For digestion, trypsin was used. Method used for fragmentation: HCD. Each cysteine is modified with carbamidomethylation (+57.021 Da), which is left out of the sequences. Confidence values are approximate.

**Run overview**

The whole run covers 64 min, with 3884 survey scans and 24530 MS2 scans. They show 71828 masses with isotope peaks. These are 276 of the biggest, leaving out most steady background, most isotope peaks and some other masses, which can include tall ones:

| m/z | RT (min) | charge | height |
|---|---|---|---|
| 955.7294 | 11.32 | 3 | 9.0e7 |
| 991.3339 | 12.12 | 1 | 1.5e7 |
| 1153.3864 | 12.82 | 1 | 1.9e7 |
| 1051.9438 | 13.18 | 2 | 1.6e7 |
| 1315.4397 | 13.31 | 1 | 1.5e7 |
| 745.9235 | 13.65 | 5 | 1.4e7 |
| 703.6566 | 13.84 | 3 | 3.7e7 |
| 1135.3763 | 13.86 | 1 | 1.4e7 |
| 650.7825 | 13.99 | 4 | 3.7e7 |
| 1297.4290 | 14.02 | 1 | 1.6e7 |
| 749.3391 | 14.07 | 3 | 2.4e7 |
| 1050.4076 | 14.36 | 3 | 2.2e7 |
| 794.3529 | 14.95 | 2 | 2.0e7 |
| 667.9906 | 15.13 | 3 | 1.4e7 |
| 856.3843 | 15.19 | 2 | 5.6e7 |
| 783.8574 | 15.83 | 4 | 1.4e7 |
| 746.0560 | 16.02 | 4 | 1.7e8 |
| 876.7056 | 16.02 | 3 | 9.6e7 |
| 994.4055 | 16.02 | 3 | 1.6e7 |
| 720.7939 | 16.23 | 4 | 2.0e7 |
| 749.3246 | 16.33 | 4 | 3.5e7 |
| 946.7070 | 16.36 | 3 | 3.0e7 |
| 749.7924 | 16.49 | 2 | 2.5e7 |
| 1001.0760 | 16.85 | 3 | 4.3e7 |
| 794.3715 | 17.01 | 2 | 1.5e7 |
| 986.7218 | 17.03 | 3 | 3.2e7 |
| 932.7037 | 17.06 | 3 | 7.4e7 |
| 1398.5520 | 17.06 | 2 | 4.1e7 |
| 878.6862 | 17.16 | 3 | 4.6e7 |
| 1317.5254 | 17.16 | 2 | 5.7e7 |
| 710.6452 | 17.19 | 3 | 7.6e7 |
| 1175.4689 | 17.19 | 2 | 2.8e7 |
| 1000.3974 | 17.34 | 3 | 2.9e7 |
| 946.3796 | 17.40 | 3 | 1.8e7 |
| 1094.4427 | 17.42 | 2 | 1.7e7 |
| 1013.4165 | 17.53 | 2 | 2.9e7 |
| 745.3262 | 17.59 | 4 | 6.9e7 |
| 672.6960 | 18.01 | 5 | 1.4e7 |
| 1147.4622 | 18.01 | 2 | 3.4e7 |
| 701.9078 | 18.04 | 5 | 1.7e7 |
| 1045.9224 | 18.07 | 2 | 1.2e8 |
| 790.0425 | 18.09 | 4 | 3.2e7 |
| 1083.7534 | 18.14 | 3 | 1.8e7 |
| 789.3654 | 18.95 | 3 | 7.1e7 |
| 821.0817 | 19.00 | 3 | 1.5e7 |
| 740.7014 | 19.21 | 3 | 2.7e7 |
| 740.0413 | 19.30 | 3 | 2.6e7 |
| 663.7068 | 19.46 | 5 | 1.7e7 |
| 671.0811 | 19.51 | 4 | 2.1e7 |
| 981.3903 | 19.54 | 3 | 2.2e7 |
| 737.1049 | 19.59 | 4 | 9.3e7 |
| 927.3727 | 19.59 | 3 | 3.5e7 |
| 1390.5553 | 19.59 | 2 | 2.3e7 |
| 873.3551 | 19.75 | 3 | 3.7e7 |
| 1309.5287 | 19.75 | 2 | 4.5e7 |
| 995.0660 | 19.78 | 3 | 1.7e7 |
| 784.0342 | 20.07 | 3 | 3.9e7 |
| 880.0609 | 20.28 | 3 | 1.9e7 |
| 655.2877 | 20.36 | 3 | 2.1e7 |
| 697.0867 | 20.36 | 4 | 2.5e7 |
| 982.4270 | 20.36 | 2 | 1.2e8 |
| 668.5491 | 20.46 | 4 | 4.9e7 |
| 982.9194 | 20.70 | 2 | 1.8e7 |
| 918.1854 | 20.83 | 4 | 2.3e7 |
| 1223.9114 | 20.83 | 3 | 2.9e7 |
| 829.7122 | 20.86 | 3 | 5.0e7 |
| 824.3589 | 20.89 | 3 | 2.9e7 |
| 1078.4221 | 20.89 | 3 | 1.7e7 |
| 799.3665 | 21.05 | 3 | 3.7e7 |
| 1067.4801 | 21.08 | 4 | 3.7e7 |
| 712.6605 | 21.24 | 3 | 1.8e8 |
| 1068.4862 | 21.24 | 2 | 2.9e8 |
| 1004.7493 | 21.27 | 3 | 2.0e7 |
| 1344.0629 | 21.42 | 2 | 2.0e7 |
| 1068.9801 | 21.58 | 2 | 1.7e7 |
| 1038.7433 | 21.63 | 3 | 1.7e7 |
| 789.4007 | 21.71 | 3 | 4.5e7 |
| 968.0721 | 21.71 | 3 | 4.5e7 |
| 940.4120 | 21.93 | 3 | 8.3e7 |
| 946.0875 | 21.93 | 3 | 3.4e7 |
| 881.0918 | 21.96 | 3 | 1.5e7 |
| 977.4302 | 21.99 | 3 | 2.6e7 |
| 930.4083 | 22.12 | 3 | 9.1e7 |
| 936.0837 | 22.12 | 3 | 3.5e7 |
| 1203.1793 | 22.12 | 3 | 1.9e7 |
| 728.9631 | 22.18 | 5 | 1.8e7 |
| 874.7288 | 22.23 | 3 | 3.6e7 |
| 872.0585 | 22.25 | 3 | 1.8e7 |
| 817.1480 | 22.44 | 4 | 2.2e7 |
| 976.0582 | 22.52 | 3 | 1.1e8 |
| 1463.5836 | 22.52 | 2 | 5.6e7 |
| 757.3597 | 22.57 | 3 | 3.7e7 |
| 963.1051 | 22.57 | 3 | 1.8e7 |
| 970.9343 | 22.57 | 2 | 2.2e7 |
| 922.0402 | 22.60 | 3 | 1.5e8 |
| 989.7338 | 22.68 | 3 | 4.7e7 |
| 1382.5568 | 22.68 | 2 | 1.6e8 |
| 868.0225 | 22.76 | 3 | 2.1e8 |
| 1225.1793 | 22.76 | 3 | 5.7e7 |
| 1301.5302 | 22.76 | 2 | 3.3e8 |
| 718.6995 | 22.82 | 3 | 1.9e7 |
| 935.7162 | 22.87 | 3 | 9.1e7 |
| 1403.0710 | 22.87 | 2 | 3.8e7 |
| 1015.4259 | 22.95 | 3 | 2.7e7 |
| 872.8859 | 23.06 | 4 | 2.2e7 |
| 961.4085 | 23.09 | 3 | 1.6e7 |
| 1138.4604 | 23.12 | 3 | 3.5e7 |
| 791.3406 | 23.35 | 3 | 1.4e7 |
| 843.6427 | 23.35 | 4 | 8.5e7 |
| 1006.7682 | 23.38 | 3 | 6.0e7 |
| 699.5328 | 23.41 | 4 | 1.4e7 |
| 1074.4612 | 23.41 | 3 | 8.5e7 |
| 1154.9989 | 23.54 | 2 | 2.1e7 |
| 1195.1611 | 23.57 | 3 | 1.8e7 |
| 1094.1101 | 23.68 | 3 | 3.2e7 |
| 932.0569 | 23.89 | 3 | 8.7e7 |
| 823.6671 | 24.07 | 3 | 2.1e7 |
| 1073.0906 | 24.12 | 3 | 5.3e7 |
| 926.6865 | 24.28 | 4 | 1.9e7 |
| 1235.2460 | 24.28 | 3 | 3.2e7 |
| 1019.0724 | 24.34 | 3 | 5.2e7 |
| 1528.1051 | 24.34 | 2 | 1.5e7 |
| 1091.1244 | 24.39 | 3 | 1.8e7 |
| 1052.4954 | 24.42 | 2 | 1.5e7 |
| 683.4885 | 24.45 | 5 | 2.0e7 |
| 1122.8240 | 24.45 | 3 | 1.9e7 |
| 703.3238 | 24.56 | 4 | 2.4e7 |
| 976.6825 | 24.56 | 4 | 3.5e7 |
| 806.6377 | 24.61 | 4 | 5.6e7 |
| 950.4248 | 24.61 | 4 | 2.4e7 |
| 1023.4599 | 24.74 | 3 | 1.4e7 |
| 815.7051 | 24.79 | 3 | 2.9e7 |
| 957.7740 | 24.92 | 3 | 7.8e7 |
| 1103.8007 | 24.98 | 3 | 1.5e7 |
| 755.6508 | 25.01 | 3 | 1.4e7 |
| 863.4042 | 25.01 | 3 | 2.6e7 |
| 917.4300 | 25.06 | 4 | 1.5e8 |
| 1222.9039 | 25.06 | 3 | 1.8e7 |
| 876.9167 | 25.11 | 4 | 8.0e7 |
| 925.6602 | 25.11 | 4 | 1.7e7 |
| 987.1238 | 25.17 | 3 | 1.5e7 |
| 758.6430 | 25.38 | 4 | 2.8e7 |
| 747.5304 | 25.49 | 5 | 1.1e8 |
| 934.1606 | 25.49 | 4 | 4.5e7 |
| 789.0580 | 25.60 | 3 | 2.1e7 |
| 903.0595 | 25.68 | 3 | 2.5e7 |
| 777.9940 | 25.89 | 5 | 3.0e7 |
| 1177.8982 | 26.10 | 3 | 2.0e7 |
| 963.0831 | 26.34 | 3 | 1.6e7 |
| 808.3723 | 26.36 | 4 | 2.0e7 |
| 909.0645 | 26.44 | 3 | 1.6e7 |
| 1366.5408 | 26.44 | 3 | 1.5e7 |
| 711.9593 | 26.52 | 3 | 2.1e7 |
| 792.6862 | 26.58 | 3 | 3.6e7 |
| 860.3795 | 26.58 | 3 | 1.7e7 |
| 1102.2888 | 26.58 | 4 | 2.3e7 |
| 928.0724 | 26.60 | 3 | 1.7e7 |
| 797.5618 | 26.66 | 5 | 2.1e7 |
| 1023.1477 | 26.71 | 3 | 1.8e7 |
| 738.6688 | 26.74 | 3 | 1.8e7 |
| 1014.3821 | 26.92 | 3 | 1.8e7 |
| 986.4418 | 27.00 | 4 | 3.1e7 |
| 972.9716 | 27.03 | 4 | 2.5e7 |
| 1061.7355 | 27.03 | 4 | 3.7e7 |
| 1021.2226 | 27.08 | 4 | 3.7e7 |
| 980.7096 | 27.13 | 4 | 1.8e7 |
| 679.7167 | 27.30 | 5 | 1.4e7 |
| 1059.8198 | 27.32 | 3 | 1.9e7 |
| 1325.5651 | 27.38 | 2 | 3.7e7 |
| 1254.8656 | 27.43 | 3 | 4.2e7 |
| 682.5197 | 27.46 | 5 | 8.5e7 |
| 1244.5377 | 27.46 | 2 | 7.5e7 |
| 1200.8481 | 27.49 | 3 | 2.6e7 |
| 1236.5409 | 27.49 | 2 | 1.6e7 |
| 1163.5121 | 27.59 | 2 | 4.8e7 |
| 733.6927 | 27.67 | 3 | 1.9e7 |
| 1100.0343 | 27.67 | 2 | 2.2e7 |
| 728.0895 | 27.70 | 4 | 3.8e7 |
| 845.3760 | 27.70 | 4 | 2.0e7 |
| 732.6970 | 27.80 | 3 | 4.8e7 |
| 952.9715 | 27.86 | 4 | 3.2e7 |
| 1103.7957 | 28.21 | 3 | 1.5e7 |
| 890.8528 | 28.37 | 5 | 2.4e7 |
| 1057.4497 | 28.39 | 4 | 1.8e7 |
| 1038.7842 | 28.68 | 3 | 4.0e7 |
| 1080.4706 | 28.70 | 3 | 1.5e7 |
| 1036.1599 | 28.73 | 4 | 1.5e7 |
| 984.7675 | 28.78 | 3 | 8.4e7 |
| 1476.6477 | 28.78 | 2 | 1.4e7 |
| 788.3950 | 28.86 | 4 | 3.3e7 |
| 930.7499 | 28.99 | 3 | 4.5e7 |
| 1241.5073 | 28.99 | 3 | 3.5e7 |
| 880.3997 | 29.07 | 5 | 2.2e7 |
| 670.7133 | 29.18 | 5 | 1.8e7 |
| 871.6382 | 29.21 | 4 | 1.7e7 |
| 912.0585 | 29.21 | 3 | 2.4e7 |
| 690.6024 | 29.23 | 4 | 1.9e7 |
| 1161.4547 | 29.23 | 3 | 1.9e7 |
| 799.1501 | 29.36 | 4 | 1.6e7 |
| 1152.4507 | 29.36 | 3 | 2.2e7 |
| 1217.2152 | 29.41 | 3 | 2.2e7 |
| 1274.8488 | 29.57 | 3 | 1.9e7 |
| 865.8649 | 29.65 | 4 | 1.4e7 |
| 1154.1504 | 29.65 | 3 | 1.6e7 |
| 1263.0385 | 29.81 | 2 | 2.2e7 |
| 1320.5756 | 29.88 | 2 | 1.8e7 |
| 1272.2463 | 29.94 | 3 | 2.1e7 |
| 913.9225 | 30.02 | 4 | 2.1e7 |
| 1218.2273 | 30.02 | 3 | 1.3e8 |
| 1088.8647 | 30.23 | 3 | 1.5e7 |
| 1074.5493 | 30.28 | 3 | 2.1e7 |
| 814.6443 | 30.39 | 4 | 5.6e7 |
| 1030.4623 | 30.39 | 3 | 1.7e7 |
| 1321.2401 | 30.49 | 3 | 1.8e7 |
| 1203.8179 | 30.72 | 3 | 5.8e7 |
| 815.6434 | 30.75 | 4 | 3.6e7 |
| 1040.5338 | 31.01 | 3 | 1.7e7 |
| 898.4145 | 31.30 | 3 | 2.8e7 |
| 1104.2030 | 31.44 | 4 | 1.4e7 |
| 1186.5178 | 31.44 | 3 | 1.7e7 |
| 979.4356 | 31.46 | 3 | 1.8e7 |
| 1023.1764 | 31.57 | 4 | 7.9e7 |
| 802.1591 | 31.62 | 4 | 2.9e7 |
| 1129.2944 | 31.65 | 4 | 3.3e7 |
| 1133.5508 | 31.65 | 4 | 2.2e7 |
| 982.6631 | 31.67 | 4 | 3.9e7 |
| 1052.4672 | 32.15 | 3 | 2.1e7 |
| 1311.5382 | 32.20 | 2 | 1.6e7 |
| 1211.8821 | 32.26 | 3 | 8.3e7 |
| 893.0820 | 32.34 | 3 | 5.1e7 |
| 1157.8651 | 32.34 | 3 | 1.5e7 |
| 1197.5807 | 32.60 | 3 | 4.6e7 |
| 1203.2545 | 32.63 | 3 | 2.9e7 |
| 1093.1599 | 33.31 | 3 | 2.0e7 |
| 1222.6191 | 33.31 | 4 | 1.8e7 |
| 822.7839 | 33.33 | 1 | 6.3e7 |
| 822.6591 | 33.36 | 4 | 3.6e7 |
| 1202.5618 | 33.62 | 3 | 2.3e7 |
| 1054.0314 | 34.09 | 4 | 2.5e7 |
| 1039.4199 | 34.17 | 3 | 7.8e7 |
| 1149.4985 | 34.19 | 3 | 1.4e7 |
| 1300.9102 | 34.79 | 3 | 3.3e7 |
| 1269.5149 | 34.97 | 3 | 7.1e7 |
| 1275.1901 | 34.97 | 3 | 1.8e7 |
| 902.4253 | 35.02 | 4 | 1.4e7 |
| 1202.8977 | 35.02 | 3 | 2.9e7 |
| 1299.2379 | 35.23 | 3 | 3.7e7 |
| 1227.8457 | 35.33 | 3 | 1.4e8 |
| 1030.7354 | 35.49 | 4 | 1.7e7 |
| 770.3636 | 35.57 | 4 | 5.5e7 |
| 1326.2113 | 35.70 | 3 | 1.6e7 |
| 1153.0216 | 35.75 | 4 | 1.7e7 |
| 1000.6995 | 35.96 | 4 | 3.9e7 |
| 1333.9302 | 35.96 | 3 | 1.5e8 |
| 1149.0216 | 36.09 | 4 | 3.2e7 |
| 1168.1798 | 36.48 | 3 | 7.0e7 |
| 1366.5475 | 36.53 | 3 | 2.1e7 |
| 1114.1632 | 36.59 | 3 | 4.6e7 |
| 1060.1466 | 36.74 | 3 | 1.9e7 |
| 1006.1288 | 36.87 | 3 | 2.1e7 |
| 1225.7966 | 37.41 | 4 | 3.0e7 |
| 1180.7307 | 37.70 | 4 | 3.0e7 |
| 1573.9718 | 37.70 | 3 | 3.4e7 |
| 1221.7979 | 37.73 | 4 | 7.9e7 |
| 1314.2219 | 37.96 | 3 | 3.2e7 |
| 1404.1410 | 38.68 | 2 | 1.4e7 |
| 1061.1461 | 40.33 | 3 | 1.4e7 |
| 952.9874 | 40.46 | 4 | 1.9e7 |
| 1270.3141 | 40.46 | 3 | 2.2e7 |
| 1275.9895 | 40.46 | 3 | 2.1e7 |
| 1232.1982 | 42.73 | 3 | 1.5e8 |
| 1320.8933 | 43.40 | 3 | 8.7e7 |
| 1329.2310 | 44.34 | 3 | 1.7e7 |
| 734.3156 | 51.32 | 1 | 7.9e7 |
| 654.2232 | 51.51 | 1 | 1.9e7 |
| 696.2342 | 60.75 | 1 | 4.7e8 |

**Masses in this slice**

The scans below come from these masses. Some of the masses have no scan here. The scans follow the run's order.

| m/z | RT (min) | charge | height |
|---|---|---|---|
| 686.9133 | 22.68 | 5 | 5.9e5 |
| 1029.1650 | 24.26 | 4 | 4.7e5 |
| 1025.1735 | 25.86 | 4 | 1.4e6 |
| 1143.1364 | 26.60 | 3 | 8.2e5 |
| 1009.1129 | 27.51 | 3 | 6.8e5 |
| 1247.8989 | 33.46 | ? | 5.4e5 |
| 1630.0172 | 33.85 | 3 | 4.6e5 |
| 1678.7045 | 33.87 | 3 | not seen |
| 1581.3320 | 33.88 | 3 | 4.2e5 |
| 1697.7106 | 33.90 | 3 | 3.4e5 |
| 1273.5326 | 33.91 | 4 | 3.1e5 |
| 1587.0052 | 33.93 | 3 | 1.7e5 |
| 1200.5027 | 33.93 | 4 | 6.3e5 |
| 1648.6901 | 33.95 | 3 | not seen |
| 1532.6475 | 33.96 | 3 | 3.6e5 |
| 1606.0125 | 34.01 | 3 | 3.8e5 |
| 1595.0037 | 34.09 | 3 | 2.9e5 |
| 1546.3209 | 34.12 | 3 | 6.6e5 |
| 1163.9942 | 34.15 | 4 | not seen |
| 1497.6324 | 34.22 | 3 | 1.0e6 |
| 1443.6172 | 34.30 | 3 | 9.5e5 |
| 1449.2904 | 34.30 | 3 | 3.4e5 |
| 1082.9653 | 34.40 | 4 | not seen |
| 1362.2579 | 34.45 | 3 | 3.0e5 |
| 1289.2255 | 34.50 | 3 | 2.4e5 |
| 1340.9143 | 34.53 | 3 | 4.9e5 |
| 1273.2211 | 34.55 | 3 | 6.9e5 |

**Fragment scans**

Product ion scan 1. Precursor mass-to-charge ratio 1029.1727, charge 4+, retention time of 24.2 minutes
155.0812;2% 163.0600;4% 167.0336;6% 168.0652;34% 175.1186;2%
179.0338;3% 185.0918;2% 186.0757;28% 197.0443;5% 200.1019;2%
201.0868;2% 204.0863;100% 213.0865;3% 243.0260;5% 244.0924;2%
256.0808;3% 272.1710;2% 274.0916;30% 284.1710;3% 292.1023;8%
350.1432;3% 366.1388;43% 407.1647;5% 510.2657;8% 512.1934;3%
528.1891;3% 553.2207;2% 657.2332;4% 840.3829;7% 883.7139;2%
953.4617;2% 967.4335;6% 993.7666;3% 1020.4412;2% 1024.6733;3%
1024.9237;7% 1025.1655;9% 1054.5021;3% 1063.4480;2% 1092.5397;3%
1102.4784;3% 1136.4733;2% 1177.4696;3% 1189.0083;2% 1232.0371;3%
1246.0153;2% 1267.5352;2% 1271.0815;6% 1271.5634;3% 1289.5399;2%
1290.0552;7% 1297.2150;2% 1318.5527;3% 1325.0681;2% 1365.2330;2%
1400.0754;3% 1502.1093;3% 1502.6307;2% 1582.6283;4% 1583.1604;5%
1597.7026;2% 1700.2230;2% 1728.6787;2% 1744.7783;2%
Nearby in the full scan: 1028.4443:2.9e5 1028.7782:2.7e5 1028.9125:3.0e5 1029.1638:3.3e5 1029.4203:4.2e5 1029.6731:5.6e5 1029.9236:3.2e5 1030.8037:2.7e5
Suggested sequence: QASEQENEDSM[Oxidation]AEAPESNHPEDQETMETISQDPEHK (low)
Fragment annotation: 284.1710 y2+, 510.2657 y4+, 840.3829 y7+, 953.4617 y8+, 1054.5021 y9+, 1289.5399 y22++, 1325.0681 y23++, 883.7139 y23+++, 200.1019 b2+, 1024.6733 precursor-H2O++++, 1024.9237 precursor-H2O++++ M+1, 1025.1655 precursor-H2O++++ M+2

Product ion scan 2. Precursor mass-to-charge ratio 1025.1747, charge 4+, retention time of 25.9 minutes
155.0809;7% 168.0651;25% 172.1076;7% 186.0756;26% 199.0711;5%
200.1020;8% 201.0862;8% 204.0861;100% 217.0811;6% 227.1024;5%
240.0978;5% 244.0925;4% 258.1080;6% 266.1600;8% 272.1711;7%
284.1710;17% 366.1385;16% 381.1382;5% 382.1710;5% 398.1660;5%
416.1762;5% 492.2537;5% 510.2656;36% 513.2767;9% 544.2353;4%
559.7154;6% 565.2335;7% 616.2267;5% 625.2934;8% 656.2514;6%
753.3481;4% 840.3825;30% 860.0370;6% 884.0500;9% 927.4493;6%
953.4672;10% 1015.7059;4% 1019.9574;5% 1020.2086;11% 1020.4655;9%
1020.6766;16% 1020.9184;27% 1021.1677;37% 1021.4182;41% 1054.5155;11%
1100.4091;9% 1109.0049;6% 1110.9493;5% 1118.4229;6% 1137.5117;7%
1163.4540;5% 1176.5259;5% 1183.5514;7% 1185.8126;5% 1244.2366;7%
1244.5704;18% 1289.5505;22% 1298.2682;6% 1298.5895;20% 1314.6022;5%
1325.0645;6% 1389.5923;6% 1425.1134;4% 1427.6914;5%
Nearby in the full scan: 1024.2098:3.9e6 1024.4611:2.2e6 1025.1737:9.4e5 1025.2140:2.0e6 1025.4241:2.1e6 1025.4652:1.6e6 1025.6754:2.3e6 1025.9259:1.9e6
Suggested sequence: QASEQENEDSMAEAPESNHPEDQETMETISQDPEHK (high)
Fragment annotation: 284.1710 y2+, 510.2656 y4+, 625.2934 y5+, 753.3481 y6+, 840.3825 y7+, 953.4672 y8+, 1054.5155 y9+, 1183.5514 y10+, 1314.6022 y11+, 1289.5505 y22++, 860.0370 y22+++, 1325.0645 y23++, 1389.5923 y24++, 1425.1134 y25++, 200.1020 b2+, 416.1762 b4+, 544.2353 b5+, 1118.4229 b10+, 266.1600 y2-H2O+, 492.2537 y4-H2O+, 398.1660 b4-H2O+, 656.2514 b6-NH3+, 1100.4091 b10-H2O+, 172.1076 a2+, 1020.6766 precursor-H2O++++, 1020.9184 precursor-NH3++++, 565.2335 internal PESNH, 1021.1677 precursor-NH3++++ M+1, 1021.4182 precursor-NH3++++ M+2

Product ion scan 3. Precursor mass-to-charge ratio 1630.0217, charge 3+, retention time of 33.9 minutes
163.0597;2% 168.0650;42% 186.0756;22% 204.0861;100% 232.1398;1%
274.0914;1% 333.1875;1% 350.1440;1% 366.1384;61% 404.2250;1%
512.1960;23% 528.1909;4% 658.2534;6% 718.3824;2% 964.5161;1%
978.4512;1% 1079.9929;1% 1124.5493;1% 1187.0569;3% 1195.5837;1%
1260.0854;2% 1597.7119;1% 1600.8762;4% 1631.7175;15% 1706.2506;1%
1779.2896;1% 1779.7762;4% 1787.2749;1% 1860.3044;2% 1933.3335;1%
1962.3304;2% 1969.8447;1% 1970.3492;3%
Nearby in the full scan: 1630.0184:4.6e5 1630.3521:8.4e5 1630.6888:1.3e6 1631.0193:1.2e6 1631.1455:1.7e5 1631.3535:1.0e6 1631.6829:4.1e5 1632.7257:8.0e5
Suggested sequence: unknown

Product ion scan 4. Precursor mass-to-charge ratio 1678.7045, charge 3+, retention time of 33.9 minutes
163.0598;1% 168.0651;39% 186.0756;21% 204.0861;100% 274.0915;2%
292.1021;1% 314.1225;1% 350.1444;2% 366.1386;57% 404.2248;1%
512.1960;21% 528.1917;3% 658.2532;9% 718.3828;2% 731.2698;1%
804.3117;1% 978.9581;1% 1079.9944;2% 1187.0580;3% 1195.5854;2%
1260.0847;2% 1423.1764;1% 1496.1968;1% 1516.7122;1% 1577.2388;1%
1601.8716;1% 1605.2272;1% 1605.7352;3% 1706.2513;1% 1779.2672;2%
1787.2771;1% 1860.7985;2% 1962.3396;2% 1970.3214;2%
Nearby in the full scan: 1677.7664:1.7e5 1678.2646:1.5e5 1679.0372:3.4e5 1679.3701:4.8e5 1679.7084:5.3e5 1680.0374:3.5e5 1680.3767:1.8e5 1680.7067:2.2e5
Suggested sequence: ITPNNNGTYACFVSNLATGR plus an N-glycan near 2864 Da; its composition is open (fairly high)
Fragment annotation: 404.2248 y4+, 718.3828 y7+, 1195.5854 y11+, 1516.7122 y14+, 168.0651 HexNAc-2H2O, 186.0756 HexNAc-H2O, 204.0861 HexNAc, 366.1386 HexHexNAc, 512.1960 HexHexNAcFuc, 528.1917 Hex2HexNAc, 1187.0580 Y1++, 1260.0847 Y1+Fuc++

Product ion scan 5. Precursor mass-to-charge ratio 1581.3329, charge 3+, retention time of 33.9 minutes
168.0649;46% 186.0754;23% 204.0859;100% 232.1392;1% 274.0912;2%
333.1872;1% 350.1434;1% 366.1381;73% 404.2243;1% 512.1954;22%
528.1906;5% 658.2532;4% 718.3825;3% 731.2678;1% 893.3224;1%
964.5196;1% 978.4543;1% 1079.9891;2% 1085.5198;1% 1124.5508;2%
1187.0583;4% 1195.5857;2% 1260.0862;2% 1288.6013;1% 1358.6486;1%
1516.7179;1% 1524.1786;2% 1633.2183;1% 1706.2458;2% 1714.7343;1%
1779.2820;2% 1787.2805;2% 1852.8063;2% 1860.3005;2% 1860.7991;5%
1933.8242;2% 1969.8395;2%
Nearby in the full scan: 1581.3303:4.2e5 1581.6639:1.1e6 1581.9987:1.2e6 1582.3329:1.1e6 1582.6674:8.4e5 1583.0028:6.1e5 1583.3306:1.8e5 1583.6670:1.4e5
Suggested sequence: ITPNNNGTYACFVSNLATGR, glycosylated (about 2571 Da of glycan, composition uncertain), taking the precursor as the M+1 isotope peak (fairly high)
Fragment annotation: 232.1392 y2+, 333.1872 y3+, 404.2243 y4+, 718.3825 y7+, 964.5196 y9+, 1124.5508 y10+, 1195.5857 y11+, 1358.6486 y12+, 1516.7179 y14+, 978.4543 y18++, 168.0649 HexNAc-2H2O, 186.0754 HexNAc-H2O, 204.0859 HexNAc, 274.0912 NeuAc-H2O, 366.1381 HexHexNAc, 512.1954 HexHexNAcFuc, 528.1906 Hex2HexNAc, 1085.5198 Y0++, 1187.0583 Y1++, 1260.0862 Y1+Fuc++, 1288.6013 Y2++

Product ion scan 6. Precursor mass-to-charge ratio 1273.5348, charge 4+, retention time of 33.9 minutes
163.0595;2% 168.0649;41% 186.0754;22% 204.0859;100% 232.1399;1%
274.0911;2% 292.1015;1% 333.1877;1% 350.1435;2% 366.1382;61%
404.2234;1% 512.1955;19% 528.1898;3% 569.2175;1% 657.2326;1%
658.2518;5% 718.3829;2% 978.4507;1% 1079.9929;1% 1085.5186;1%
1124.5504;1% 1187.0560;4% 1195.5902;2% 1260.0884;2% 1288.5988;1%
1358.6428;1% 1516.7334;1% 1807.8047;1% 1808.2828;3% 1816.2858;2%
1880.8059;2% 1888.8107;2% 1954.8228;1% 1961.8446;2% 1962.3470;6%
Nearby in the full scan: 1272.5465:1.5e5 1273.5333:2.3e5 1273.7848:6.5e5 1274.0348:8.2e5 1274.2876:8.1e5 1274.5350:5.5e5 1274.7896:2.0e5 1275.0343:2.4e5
Suggested sequence: ITPNNN[Glycan:HexNAc6Hex6Fuc1NeuAc2]GTYACFVSNLATGR with an M+2 precursor (fairly high)
Fragment annotation: 232.1399 y2+, 333.1877 y3+, 404.2234 y4+, 718.3829 y7+, 1124.5504 y10+, 1195.5902 y11+, 1358.6428 y12+, 1516.7334 y14+, 978.4507 y18++, 168.0649 HexNAc-2H2O, 186.0754 HexNAc-H2O, 204.0859 HexNAc, 274.0911 NeuAc-H2O, 292.1015 NeuAc, 366.1382 HexHexNAc, 512.1955 HexHexNAcFuc, 528.1898 Hex2HexNAc, 657.2326 HexHexNAcNeuAc, 1085.5186 Y0++, 1187.0560 Y1++, 1260.0884 Y1+Fuc++, 1288.5988 Y2++

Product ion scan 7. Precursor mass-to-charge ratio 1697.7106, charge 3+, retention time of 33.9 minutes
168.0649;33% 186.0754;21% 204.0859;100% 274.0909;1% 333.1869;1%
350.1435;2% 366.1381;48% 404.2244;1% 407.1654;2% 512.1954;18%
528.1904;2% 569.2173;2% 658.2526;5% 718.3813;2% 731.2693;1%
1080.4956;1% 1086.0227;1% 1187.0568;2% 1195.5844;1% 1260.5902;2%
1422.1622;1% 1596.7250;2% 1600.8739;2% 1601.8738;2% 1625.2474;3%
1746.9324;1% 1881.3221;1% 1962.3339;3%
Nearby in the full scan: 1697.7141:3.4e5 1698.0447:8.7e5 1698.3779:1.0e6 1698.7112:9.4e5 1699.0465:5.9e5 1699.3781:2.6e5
Suggested sequence: unidentified

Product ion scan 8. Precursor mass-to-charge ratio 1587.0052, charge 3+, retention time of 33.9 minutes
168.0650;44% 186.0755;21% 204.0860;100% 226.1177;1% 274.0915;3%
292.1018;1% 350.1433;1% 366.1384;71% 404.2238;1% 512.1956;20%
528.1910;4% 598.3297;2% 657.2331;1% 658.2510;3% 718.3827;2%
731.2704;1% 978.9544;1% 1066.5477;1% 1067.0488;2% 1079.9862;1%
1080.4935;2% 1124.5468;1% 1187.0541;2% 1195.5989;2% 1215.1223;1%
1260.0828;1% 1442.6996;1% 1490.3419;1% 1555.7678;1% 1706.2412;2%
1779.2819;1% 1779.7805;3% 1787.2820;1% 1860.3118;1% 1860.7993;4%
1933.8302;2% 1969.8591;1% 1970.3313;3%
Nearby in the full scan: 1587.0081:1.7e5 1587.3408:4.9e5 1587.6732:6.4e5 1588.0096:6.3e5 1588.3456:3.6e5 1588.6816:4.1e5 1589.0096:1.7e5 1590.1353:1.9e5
Suggested sequence: ITPNNNGTYACFVSNLATGR, glycosylated (about 2588 Da of glycan, composition uncertain), taking the precursor as the M+1 isotope peak (fairly high)
Fragment annotation: 404.2238 y4+, 718.3827 y7+, 1124.5468 y10+, 1195.5989 y11+, 1442.6996 y13-NH3+, 168.0650 HexNAc-2H2O, 186.0755 HexNAc-H2O, 204.0860 HexNAc, 366.1384 HexHexNAc, 512.1956 HexHexNAcFuc, 528.1910 Hex2HexNAc, 1187.0541 Y1++, 1260.0828 Y1+Fuc++

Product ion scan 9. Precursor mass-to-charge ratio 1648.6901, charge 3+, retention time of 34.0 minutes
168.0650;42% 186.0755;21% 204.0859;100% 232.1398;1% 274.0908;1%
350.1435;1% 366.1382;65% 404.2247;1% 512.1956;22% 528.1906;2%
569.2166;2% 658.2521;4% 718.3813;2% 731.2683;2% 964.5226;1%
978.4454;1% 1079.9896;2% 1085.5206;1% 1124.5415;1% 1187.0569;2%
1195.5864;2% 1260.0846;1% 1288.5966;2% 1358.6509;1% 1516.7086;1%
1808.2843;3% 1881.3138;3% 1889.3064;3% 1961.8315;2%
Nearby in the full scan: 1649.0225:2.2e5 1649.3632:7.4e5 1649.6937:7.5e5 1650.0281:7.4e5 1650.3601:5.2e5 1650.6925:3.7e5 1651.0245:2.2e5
Suggested sequence: ITPNNNGTYACFVSNLATGR with an N-glycan of about 2774 Da, composition not settled (fairly high)
Fragment annotation: 232.1398 y2+, 404.2247 y4+, 718.3813 y7+, 964.5226 y9+, 1124.5415 y10+, 1195.5864 y11+, 1358.6509 y12+, 1516.7086 y14+, 978.4454 y18++, 168.0650 HexNAc-2H2O, 186.0755 HexNAc-H2O, 204.0859 HexNAc, 274.0908 NeuAc-H2O, 366.1382 HexHexNAc, 512.1956 HexHexNAcFuc, 528.1906 Hex2HexNAc, 1085.5206 Y0++, 1187.0569 Y1++, 1260.0846 Y1+Fuc++, 1288.5966 Y2++

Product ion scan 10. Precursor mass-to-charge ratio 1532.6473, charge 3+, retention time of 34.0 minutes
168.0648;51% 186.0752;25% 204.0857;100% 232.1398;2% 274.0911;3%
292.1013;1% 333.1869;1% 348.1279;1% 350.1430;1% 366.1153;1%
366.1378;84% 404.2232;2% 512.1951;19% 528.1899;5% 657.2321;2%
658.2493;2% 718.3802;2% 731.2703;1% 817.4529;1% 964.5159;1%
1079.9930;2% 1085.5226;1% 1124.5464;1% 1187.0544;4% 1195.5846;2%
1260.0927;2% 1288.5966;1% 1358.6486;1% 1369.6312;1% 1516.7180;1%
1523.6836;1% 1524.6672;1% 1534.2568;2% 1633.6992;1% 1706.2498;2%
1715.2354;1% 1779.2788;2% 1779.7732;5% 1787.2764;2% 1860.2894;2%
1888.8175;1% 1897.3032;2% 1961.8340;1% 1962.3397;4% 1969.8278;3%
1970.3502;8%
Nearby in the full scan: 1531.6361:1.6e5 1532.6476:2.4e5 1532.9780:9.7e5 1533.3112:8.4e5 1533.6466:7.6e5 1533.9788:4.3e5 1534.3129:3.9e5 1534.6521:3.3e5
Suggested sequence: ITPNNN[Glycan:HexNAc5Hex6Fuc1NeuAc1]GTYACFVSNLATGR with an M+1 precursor (fairly high)
Fragment annotation: 232.1398 y2+, 333.1869 y3+, 404.2232 y4+, 718.3802 y7+, 817.4529 y8+, 964.5159 y9+, 1124.5464 y10+, 1195.5846 y11+, 1358.6486 y12+, 1516.7180 y14+, 168.0648 HexNAc-2H2O, 186.0752 HexNAc-H2O, 204.0857 HexNAc, 274.0911 NeuAc-H2O, 292.1013 NeuAc, 366.1378 HexHexNAc, 512.1951 HexHexNAcFuc, 528.1899 Hex2HexNAc, 657.2321 HexHexNAcNeuAc, 1085.5226 Y0++, 1187.0544 Y1++, 1260.0927 Y1+Fuc++, 1288.5966 Y2++, 1369.6312 Y3++

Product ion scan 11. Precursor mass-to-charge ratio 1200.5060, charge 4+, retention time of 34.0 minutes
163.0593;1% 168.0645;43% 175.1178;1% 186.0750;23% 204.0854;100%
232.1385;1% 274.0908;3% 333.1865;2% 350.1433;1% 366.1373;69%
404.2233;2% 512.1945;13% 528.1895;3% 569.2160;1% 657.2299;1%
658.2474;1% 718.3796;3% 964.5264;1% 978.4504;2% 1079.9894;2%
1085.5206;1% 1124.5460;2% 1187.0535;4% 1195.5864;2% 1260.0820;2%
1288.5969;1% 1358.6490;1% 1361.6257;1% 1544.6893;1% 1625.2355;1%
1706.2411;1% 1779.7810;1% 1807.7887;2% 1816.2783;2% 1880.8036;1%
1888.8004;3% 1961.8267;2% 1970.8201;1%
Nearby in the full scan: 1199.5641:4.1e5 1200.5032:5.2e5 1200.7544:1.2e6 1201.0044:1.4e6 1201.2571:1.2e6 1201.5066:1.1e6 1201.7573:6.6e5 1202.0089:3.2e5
Suggested sequence: ITPNNNGTYACFVSNLATGR with an N-glycan of about 2629 Da, composition not settled (fairly high)
Fragment annotation: 175.1178 y1+, 232.1385 y2+, 333.1865 y3+, 404.2233 y4+, 718.3796 y7+, 964.5264 y9+, 1124.5460 y10+, 1195.5864 y11+, 1358.6490 y12+, 978.4504 y18++, 168.0645 HexNAc-2H2O, 186.0750 HexNAc-H2O, 204.0854 HexNAc, 366.1373 HexHexNAc, 512.1945 HexHexNAcFuc, 528.1895 Hex2HexNAc, 1085.5206 Y0++, 1187.0535 Y1++, 1260.0820 Y1+Fuc++, 1288.5969 Y2++, 1361.6257 Y2+Fuc++

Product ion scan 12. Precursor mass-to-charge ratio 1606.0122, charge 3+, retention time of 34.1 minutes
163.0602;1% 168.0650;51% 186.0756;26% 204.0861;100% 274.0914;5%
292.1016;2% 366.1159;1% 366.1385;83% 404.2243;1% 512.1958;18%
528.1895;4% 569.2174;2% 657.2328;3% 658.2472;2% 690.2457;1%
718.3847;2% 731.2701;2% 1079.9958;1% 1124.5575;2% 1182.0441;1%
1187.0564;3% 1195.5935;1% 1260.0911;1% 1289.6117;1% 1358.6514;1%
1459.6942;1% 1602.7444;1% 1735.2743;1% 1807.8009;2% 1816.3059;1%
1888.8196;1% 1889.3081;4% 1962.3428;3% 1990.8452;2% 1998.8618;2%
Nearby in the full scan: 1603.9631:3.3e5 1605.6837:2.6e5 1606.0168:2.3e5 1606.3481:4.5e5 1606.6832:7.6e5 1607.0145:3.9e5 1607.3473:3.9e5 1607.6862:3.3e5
Suggested sequence: ITPNNNGTYACFVSNLATGR carrying about 2645 Da of N-glycan of unsettled composition, taking the precursor as the M+1 isotope peak (fairly high)
Fragment annotation: 404.2243 y4+, 718.3847 y7+, 1124.5575 y10+, 1195.5935 y11+, 1358.6514 y12+, 1459.6942 y13+, 168.0650 HexNAc-2H2O, 186.0756 HexNAc-H2O, 204.0861 HexNAc, 366.1385 HexHexNAc, 512.1958 HexHexNAcFuc, 528.1895 Hex2HexNAc, 1187.0564 Y1++, 1260.0911 Y1+Fuc++

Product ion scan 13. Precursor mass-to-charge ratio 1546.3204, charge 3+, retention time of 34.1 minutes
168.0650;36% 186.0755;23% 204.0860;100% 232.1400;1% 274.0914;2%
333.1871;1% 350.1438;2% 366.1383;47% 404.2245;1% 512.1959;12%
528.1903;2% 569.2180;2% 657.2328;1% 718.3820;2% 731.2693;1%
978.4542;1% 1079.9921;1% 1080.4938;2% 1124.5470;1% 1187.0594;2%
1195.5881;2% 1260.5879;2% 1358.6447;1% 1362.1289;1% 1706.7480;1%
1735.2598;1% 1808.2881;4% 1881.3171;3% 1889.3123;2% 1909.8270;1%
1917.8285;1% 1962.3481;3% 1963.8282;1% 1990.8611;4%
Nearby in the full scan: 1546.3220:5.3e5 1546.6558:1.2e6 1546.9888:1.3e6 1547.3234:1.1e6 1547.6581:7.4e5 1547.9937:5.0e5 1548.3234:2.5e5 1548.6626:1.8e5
Suggested sequence: none found

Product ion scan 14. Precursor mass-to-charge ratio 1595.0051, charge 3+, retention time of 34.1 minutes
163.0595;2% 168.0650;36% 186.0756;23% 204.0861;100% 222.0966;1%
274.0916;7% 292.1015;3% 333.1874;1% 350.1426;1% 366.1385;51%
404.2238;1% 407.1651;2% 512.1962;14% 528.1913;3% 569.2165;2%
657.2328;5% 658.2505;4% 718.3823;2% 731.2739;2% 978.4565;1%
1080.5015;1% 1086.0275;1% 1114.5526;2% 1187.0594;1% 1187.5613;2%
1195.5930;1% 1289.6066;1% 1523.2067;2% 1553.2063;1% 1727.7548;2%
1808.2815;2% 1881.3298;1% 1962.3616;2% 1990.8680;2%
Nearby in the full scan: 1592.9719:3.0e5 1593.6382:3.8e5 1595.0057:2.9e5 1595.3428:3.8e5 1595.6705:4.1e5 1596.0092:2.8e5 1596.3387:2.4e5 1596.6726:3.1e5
Suggested sequence: no reliable match

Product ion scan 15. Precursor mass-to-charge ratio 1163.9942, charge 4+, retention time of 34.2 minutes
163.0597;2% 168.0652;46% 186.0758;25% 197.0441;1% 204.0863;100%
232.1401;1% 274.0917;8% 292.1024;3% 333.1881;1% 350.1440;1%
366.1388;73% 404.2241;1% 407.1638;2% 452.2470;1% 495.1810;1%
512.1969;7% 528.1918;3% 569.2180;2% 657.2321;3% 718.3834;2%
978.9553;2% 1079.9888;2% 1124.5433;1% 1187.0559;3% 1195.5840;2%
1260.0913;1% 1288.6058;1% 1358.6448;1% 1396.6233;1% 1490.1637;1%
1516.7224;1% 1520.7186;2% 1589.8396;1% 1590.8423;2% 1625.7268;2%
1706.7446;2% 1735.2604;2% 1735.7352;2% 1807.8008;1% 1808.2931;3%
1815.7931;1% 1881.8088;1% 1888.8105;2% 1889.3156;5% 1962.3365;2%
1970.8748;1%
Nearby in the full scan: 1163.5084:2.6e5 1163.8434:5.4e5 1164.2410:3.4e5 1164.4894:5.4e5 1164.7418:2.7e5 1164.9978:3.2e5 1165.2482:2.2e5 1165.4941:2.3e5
Suggested sequence: ITPNNNGTYACFVSNLATGR, glycosylated (about 2483 Da of glycan, composition uncertain) (fairly high)
Fragment annotation: 232.1401 y2+, 333.1881 y3+, 404.2241 y4+, 718.3834 y7+, 1124.5433 y10+, 1195.5840 y11+, 1358.6448 y12+, 1516.7224 y14+, 168.0652 HexNAc-2H2O, 186.0758 HexNAc-H2O, 204.0863 HexNAc, 366.1388 HexHexNAc, 512.1969 HexHexNAcFuc, 528.1918 Hex2HexNAc, 1187.0559 Y1++, 1260.0913 Y1+Fuc++, 1288.6058 Y2++

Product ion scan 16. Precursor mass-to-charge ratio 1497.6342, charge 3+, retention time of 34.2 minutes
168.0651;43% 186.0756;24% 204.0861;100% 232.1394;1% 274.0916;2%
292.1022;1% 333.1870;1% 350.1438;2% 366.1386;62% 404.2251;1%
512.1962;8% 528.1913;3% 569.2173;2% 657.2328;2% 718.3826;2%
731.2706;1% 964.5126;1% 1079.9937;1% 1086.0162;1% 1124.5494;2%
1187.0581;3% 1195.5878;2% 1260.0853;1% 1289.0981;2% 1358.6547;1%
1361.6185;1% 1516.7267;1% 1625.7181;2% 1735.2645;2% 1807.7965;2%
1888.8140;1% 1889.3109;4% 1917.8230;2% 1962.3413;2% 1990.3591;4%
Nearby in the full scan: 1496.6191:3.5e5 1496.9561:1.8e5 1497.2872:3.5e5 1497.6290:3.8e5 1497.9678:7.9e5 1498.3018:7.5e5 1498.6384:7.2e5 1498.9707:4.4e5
Suggested sequence: ITPNNNGTYACFVSNLATGR, glycosylated (about 2321 Da of glycan, composition uncertain) (fairly high)
Fragment annotation: 232.1394 y2+, 333.1870 y3+, 404.2251 y4+, 718.3826 y7+, 964.5126 y9+, 1124.5494 y10+, 1195.5878 y11+, 1358.6547 y12+, 1516.7267 y14+, 168.0651 HexNAc-2H2O, 186.0756 HexNAc-H2O, 204.0861 HexNAc, 366.1386 HexHexNAc, 512.1962 HexHexNAcFuc, 528.1913 Hex2HexNAc, 1187.0581 Y1++, 1260.0853 Y1+Fuc++, 1361.6185 Y2+Fuc++

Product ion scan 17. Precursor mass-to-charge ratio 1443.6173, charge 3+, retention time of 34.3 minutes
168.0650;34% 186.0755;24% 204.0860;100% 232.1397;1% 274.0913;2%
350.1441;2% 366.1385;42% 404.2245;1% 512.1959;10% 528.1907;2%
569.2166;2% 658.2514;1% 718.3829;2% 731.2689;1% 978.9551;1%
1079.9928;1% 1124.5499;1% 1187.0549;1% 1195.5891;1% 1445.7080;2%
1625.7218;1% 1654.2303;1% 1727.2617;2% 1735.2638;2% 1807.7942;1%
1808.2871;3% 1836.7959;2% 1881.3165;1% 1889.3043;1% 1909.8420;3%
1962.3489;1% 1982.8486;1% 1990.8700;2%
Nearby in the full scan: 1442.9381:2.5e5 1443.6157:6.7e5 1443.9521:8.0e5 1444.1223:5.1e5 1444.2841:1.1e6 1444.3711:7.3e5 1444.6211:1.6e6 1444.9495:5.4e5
Suggested sequence: not identified

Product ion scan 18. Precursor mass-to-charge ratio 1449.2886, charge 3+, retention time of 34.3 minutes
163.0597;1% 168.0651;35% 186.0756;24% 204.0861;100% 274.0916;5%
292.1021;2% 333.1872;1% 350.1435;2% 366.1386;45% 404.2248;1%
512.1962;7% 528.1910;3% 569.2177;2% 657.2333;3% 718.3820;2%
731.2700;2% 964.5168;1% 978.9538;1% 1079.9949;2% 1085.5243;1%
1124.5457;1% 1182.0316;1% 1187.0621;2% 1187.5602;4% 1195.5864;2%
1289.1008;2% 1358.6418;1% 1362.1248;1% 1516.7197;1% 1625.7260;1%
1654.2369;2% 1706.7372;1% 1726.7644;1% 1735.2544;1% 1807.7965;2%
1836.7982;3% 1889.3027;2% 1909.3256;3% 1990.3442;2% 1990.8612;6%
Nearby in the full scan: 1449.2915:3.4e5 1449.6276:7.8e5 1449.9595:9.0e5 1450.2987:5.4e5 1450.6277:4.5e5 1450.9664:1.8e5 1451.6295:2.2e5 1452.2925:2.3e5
Suggested sequence: ITPNNNGTYACFVSNLATGR with an N-glycan of about 2175 Da, composition not settled, taking the precursor as the M+1 isotope peak (fairly high)
Fragment annotation: 333.1872 y3+, 404.2248 y4+, 718.3820 y7+, 964.5168 y9+, 1124.5457 y10+, 1195.5864 y11+, 1358.6418 y12+, 1516.7197 y14+, 168.0651 HexNAc-2H2O, 186.0756 HexNAc-H2O, 204.0861 HexNAc, 366.1386 HexHexNAc, 512.1962 HexHexNAcFuc, 528.1910 Hex2HexNAc, 1085.5243 Y0++, 1187.0621 Y1++, 1187.5602 Y1++ M+1

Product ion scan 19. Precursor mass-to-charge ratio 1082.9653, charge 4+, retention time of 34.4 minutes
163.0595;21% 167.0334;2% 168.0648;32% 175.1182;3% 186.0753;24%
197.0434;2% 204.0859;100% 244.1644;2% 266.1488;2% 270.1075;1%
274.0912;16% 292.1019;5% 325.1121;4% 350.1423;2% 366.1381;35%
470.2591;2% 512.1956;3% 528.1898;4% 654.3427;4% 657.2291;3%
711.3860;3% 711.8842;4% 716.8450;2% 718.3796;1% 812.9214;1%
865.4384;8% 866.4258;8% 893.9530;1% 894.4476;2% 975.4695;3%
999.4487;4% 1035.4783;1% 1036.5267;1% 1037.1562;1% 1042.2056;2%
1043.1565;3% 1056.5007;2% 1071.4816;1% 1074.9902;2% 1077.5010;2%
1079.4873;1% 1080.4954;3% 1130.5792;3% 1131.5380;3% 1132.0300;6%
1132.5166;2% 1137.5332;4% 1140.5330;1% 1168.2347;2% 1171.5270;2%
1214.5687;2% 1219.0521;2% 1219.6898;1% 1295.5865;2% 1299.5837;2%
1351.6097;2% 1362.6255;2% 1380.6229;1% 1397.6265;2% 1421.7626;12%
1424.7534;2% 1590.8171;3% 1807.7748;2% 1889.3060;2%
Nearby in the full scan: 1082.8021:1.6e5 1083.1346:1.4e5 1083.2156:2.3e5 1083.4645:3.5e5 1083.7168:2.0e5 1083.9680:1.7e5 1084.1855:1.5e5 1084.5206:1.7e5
Suggested sequence: no peptide assigned

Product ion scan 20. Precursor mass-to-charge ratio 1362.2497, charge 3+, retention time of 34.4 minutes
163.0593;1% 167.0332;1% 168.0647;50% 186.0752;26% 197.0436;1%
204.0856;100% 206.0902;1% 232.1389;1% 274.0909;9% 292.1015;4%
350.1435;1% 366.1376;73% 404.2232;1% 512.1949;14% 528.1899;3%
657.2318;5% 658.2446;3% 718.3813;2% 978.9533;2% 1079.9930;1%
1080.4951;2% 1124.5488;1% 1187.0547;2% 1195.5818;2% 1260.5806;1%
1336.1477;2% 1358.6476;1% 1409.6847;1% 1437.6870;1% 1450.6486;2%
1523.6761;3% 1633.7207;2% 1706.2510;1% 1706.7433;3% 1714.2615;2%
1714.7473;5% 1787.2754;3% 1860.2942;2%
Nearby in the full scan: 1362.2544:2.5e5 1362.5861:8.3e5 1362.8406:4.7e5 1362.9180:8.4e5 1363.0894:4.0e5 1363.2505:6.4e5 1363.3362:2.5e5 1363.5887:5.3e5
Suggested sequence: ITPNNNGTYACFVSNLATGR with an N-glycan of about 1915 Da, composition not settled (fairly high)
Fragment annotation: 232.1389 y2+, 404.2232 y4+, 718.3813 y7+, 1124.5488 y10+, 1195.5818 y11+, 1358.6476 y12+, 168.0647 HexNAc-2H2O, 186.0752 HexNAc-H2O, 204.0856 HexNAc, 366.1376 HexHexNAc, 512.1949 HexHexNAcFuc, 528.1899 Hex2HexNAc, 1187.0547 Y1++, 1450.6486 Y4++

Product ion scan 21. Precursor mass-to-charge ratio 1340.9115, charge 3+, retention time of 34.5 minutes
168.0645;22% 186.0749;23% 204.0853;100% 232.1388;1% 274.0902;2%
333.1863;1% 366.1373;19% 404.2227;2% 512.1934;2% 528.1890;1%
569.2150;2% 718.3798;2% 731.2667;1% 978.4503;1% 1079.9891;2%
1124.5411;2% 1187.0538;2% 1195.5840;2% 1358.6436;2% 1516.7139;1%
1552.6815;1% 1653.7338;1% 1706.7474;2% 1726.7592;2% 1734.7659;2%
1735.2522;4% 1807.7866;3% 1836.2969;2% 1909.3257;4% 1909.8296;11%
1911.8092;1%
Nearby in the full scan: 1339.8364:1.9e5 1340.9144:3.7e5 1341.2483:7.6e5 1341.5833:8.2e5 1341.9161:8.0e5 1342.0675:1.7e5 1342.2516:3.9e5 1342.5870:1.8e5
Suggested sequence: unassigned

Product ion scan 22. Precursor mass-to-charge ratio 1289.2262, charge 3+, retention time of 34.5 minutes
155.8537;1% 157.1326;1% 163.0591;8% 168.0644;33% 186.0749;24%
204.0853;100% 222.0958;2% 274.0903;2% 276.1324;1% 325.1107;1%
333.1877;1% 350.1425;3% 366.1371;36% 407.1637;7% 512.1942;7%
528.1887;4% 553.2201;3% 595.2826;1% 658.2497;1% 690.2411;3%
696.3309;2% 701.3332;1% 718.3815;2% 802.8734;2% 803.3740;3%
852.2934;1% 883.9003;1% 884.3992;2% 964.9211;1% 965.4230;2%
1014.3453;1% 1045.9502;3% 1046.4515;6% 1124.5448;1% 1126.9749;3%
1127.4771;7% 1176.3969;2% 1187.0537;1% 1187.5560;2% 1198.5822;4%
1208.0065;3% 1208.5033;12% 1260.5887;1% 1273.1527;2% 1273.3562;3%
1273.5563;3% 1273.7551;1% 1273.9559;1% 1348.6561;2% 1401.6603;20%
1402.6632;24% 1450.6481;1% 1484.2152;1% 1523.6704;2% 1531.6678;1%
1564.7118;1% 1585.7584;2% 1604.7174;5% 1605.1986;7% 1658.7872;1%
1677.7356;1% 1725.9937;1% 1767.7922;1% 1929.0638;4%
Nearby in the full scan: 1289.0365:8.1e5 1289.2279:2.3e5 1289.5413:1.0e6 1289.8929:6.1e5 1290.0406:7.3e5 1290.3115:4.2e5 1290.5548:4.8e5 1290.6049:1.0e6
Suggested sequence: unassigned

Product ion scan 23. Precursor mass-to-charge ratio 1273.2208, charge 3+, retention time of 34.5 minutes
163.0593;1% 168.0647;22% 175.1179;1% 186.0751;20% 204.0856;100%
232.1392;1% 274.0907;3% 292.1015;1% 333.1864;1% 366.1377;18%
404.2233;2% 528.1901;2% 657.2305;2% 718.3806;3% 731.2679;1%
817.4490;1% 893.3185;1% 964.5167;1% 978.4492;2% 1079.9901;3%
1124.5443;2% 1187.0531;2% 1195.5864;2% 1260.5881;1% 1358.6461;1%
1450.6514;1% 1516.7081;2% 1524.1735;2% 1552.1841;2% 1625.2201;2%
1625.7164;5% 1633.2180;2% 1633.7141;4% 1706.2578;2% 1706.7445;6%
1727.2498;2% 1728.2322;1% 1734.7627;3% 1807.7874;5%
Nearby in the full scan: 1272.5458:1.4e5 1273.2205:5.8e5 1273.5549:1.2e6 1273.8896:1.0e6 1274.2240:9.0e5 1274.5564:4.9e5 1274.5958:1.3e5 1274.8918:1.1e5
Suggested sequence: ITPNNNGTYACFVSNLATGR carrying about 1648 Da of N-glycan of unsettled composition (fairly high)
Fragment annotation: 175.1179 y1+, 232.1392 y2+, 333.1864 y3+, 404.2233 y4+, 718.3806 y7+, 817.4490 y8+, 964.5167 y9+, 1124.5443 y10+, 1195.5864 y11+, 1358.6461 y12+, 1516.7081 y14+, 978.4492 y18++, 168.0647 HexNAc-2H2O, 186.0751 HexNAc-H2O, 204.0856 HexNAc, 366.1377 HexHexNAc, 528.1901 Hex2HexNAc, 1187.0531 Y1++, 1450.6514 Y4++

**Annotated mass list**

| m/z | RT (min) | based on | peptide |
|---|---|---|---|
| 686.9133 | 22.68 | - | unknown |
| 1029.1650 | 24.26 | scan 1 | QASEQENEDSM[Oxidation]AEAPESNHPEDQETMETISQDPEHK (uncertain) |
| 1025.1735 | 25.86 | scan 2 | QASEQENEDSMAEAPESNHPEDQETMETISQDPEHK |
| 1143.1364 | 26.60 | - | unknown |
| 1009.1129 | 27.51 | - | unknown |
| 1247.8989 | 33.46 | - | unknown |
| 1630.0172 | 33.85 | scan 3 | unknown |
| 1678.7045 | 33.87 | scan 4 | ITPNNNGTYACFVSNLATGR, glycosylated (about 2864 Da of glycan, composition uncertain) |
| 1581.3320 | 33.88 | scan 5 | ITPNNNGTYACFVSNLATGR plus an N-glycan near 2571 Da; its composition is open, taking the precursor as the M+1 isotope peak |
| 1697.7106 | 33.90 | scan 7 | unknown |
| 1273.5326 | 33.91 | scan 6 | ITPNNN[Glycan:HexNAc6Hex6Fuc1NeuAc2]GTYACFVSNLATGR with an M+2 precursor |
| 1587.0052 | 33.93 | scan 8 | ITPNNNGTYACFVSNLATGR, glycosylated (about 2588 Da of glycan, composition uncertain), taking the precursor as the M+1 isotope peak |
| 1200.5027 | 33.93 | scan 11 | ITPNNNGTYACFVSNLATGR carrying about 2629 Da of N-glycan of unsettled composition |
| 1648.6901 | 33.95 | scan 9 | ITPNNNGTYACFVSNLATGR plus an N-glycan near 2774 Da; its composition is open |
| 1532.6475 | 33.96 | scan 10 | ITPNNN[Glycan:HexNAc5Hex6Fuc1NeuAc1]GTYACFVSNLATGR with an M+1 precursor |
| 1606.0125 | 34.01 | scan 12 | ITPNNNGTYACFVSNLATGR, glycosylated (about 2645 Da of glycan, composition uncertain), taking the precursor as the M+1 isotope peak |
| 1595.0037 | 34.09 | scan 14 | unknown |
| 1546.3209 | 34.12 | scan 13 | unknown |
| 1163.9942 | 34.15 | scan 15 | ITPNNNGTYACFVSNLATGR, glycosylated (about 2483 Da of glycan, composition uncertain) |
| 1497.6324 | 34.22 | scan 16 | ITPNNNGTYACFVSNLATGR plus an N-glycan near 2321 Da; its composition is open |
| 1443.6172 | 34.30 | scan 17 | unknown |
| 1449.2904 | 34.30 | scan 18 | ITPNNNGTYACFVSNLATGR plus an N-glycan near 2175 Da; its composition is open, taking the precursor as the M+1 isotope peak |
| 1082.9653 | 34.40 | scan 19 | unknown |
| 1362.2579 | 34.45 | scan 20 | ITPNNNGTYACFVSNLATGR, glycosylated (about 1915 Da of glycan, composition uncertain) |
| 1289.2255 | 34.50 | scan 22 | unknown |
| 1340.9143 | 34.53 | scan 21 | unknown |
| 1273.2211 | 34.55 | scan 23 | ITPNNNGTYACFVSNLATGR carrying about 1648 Da of N-glycan of unsettled composition |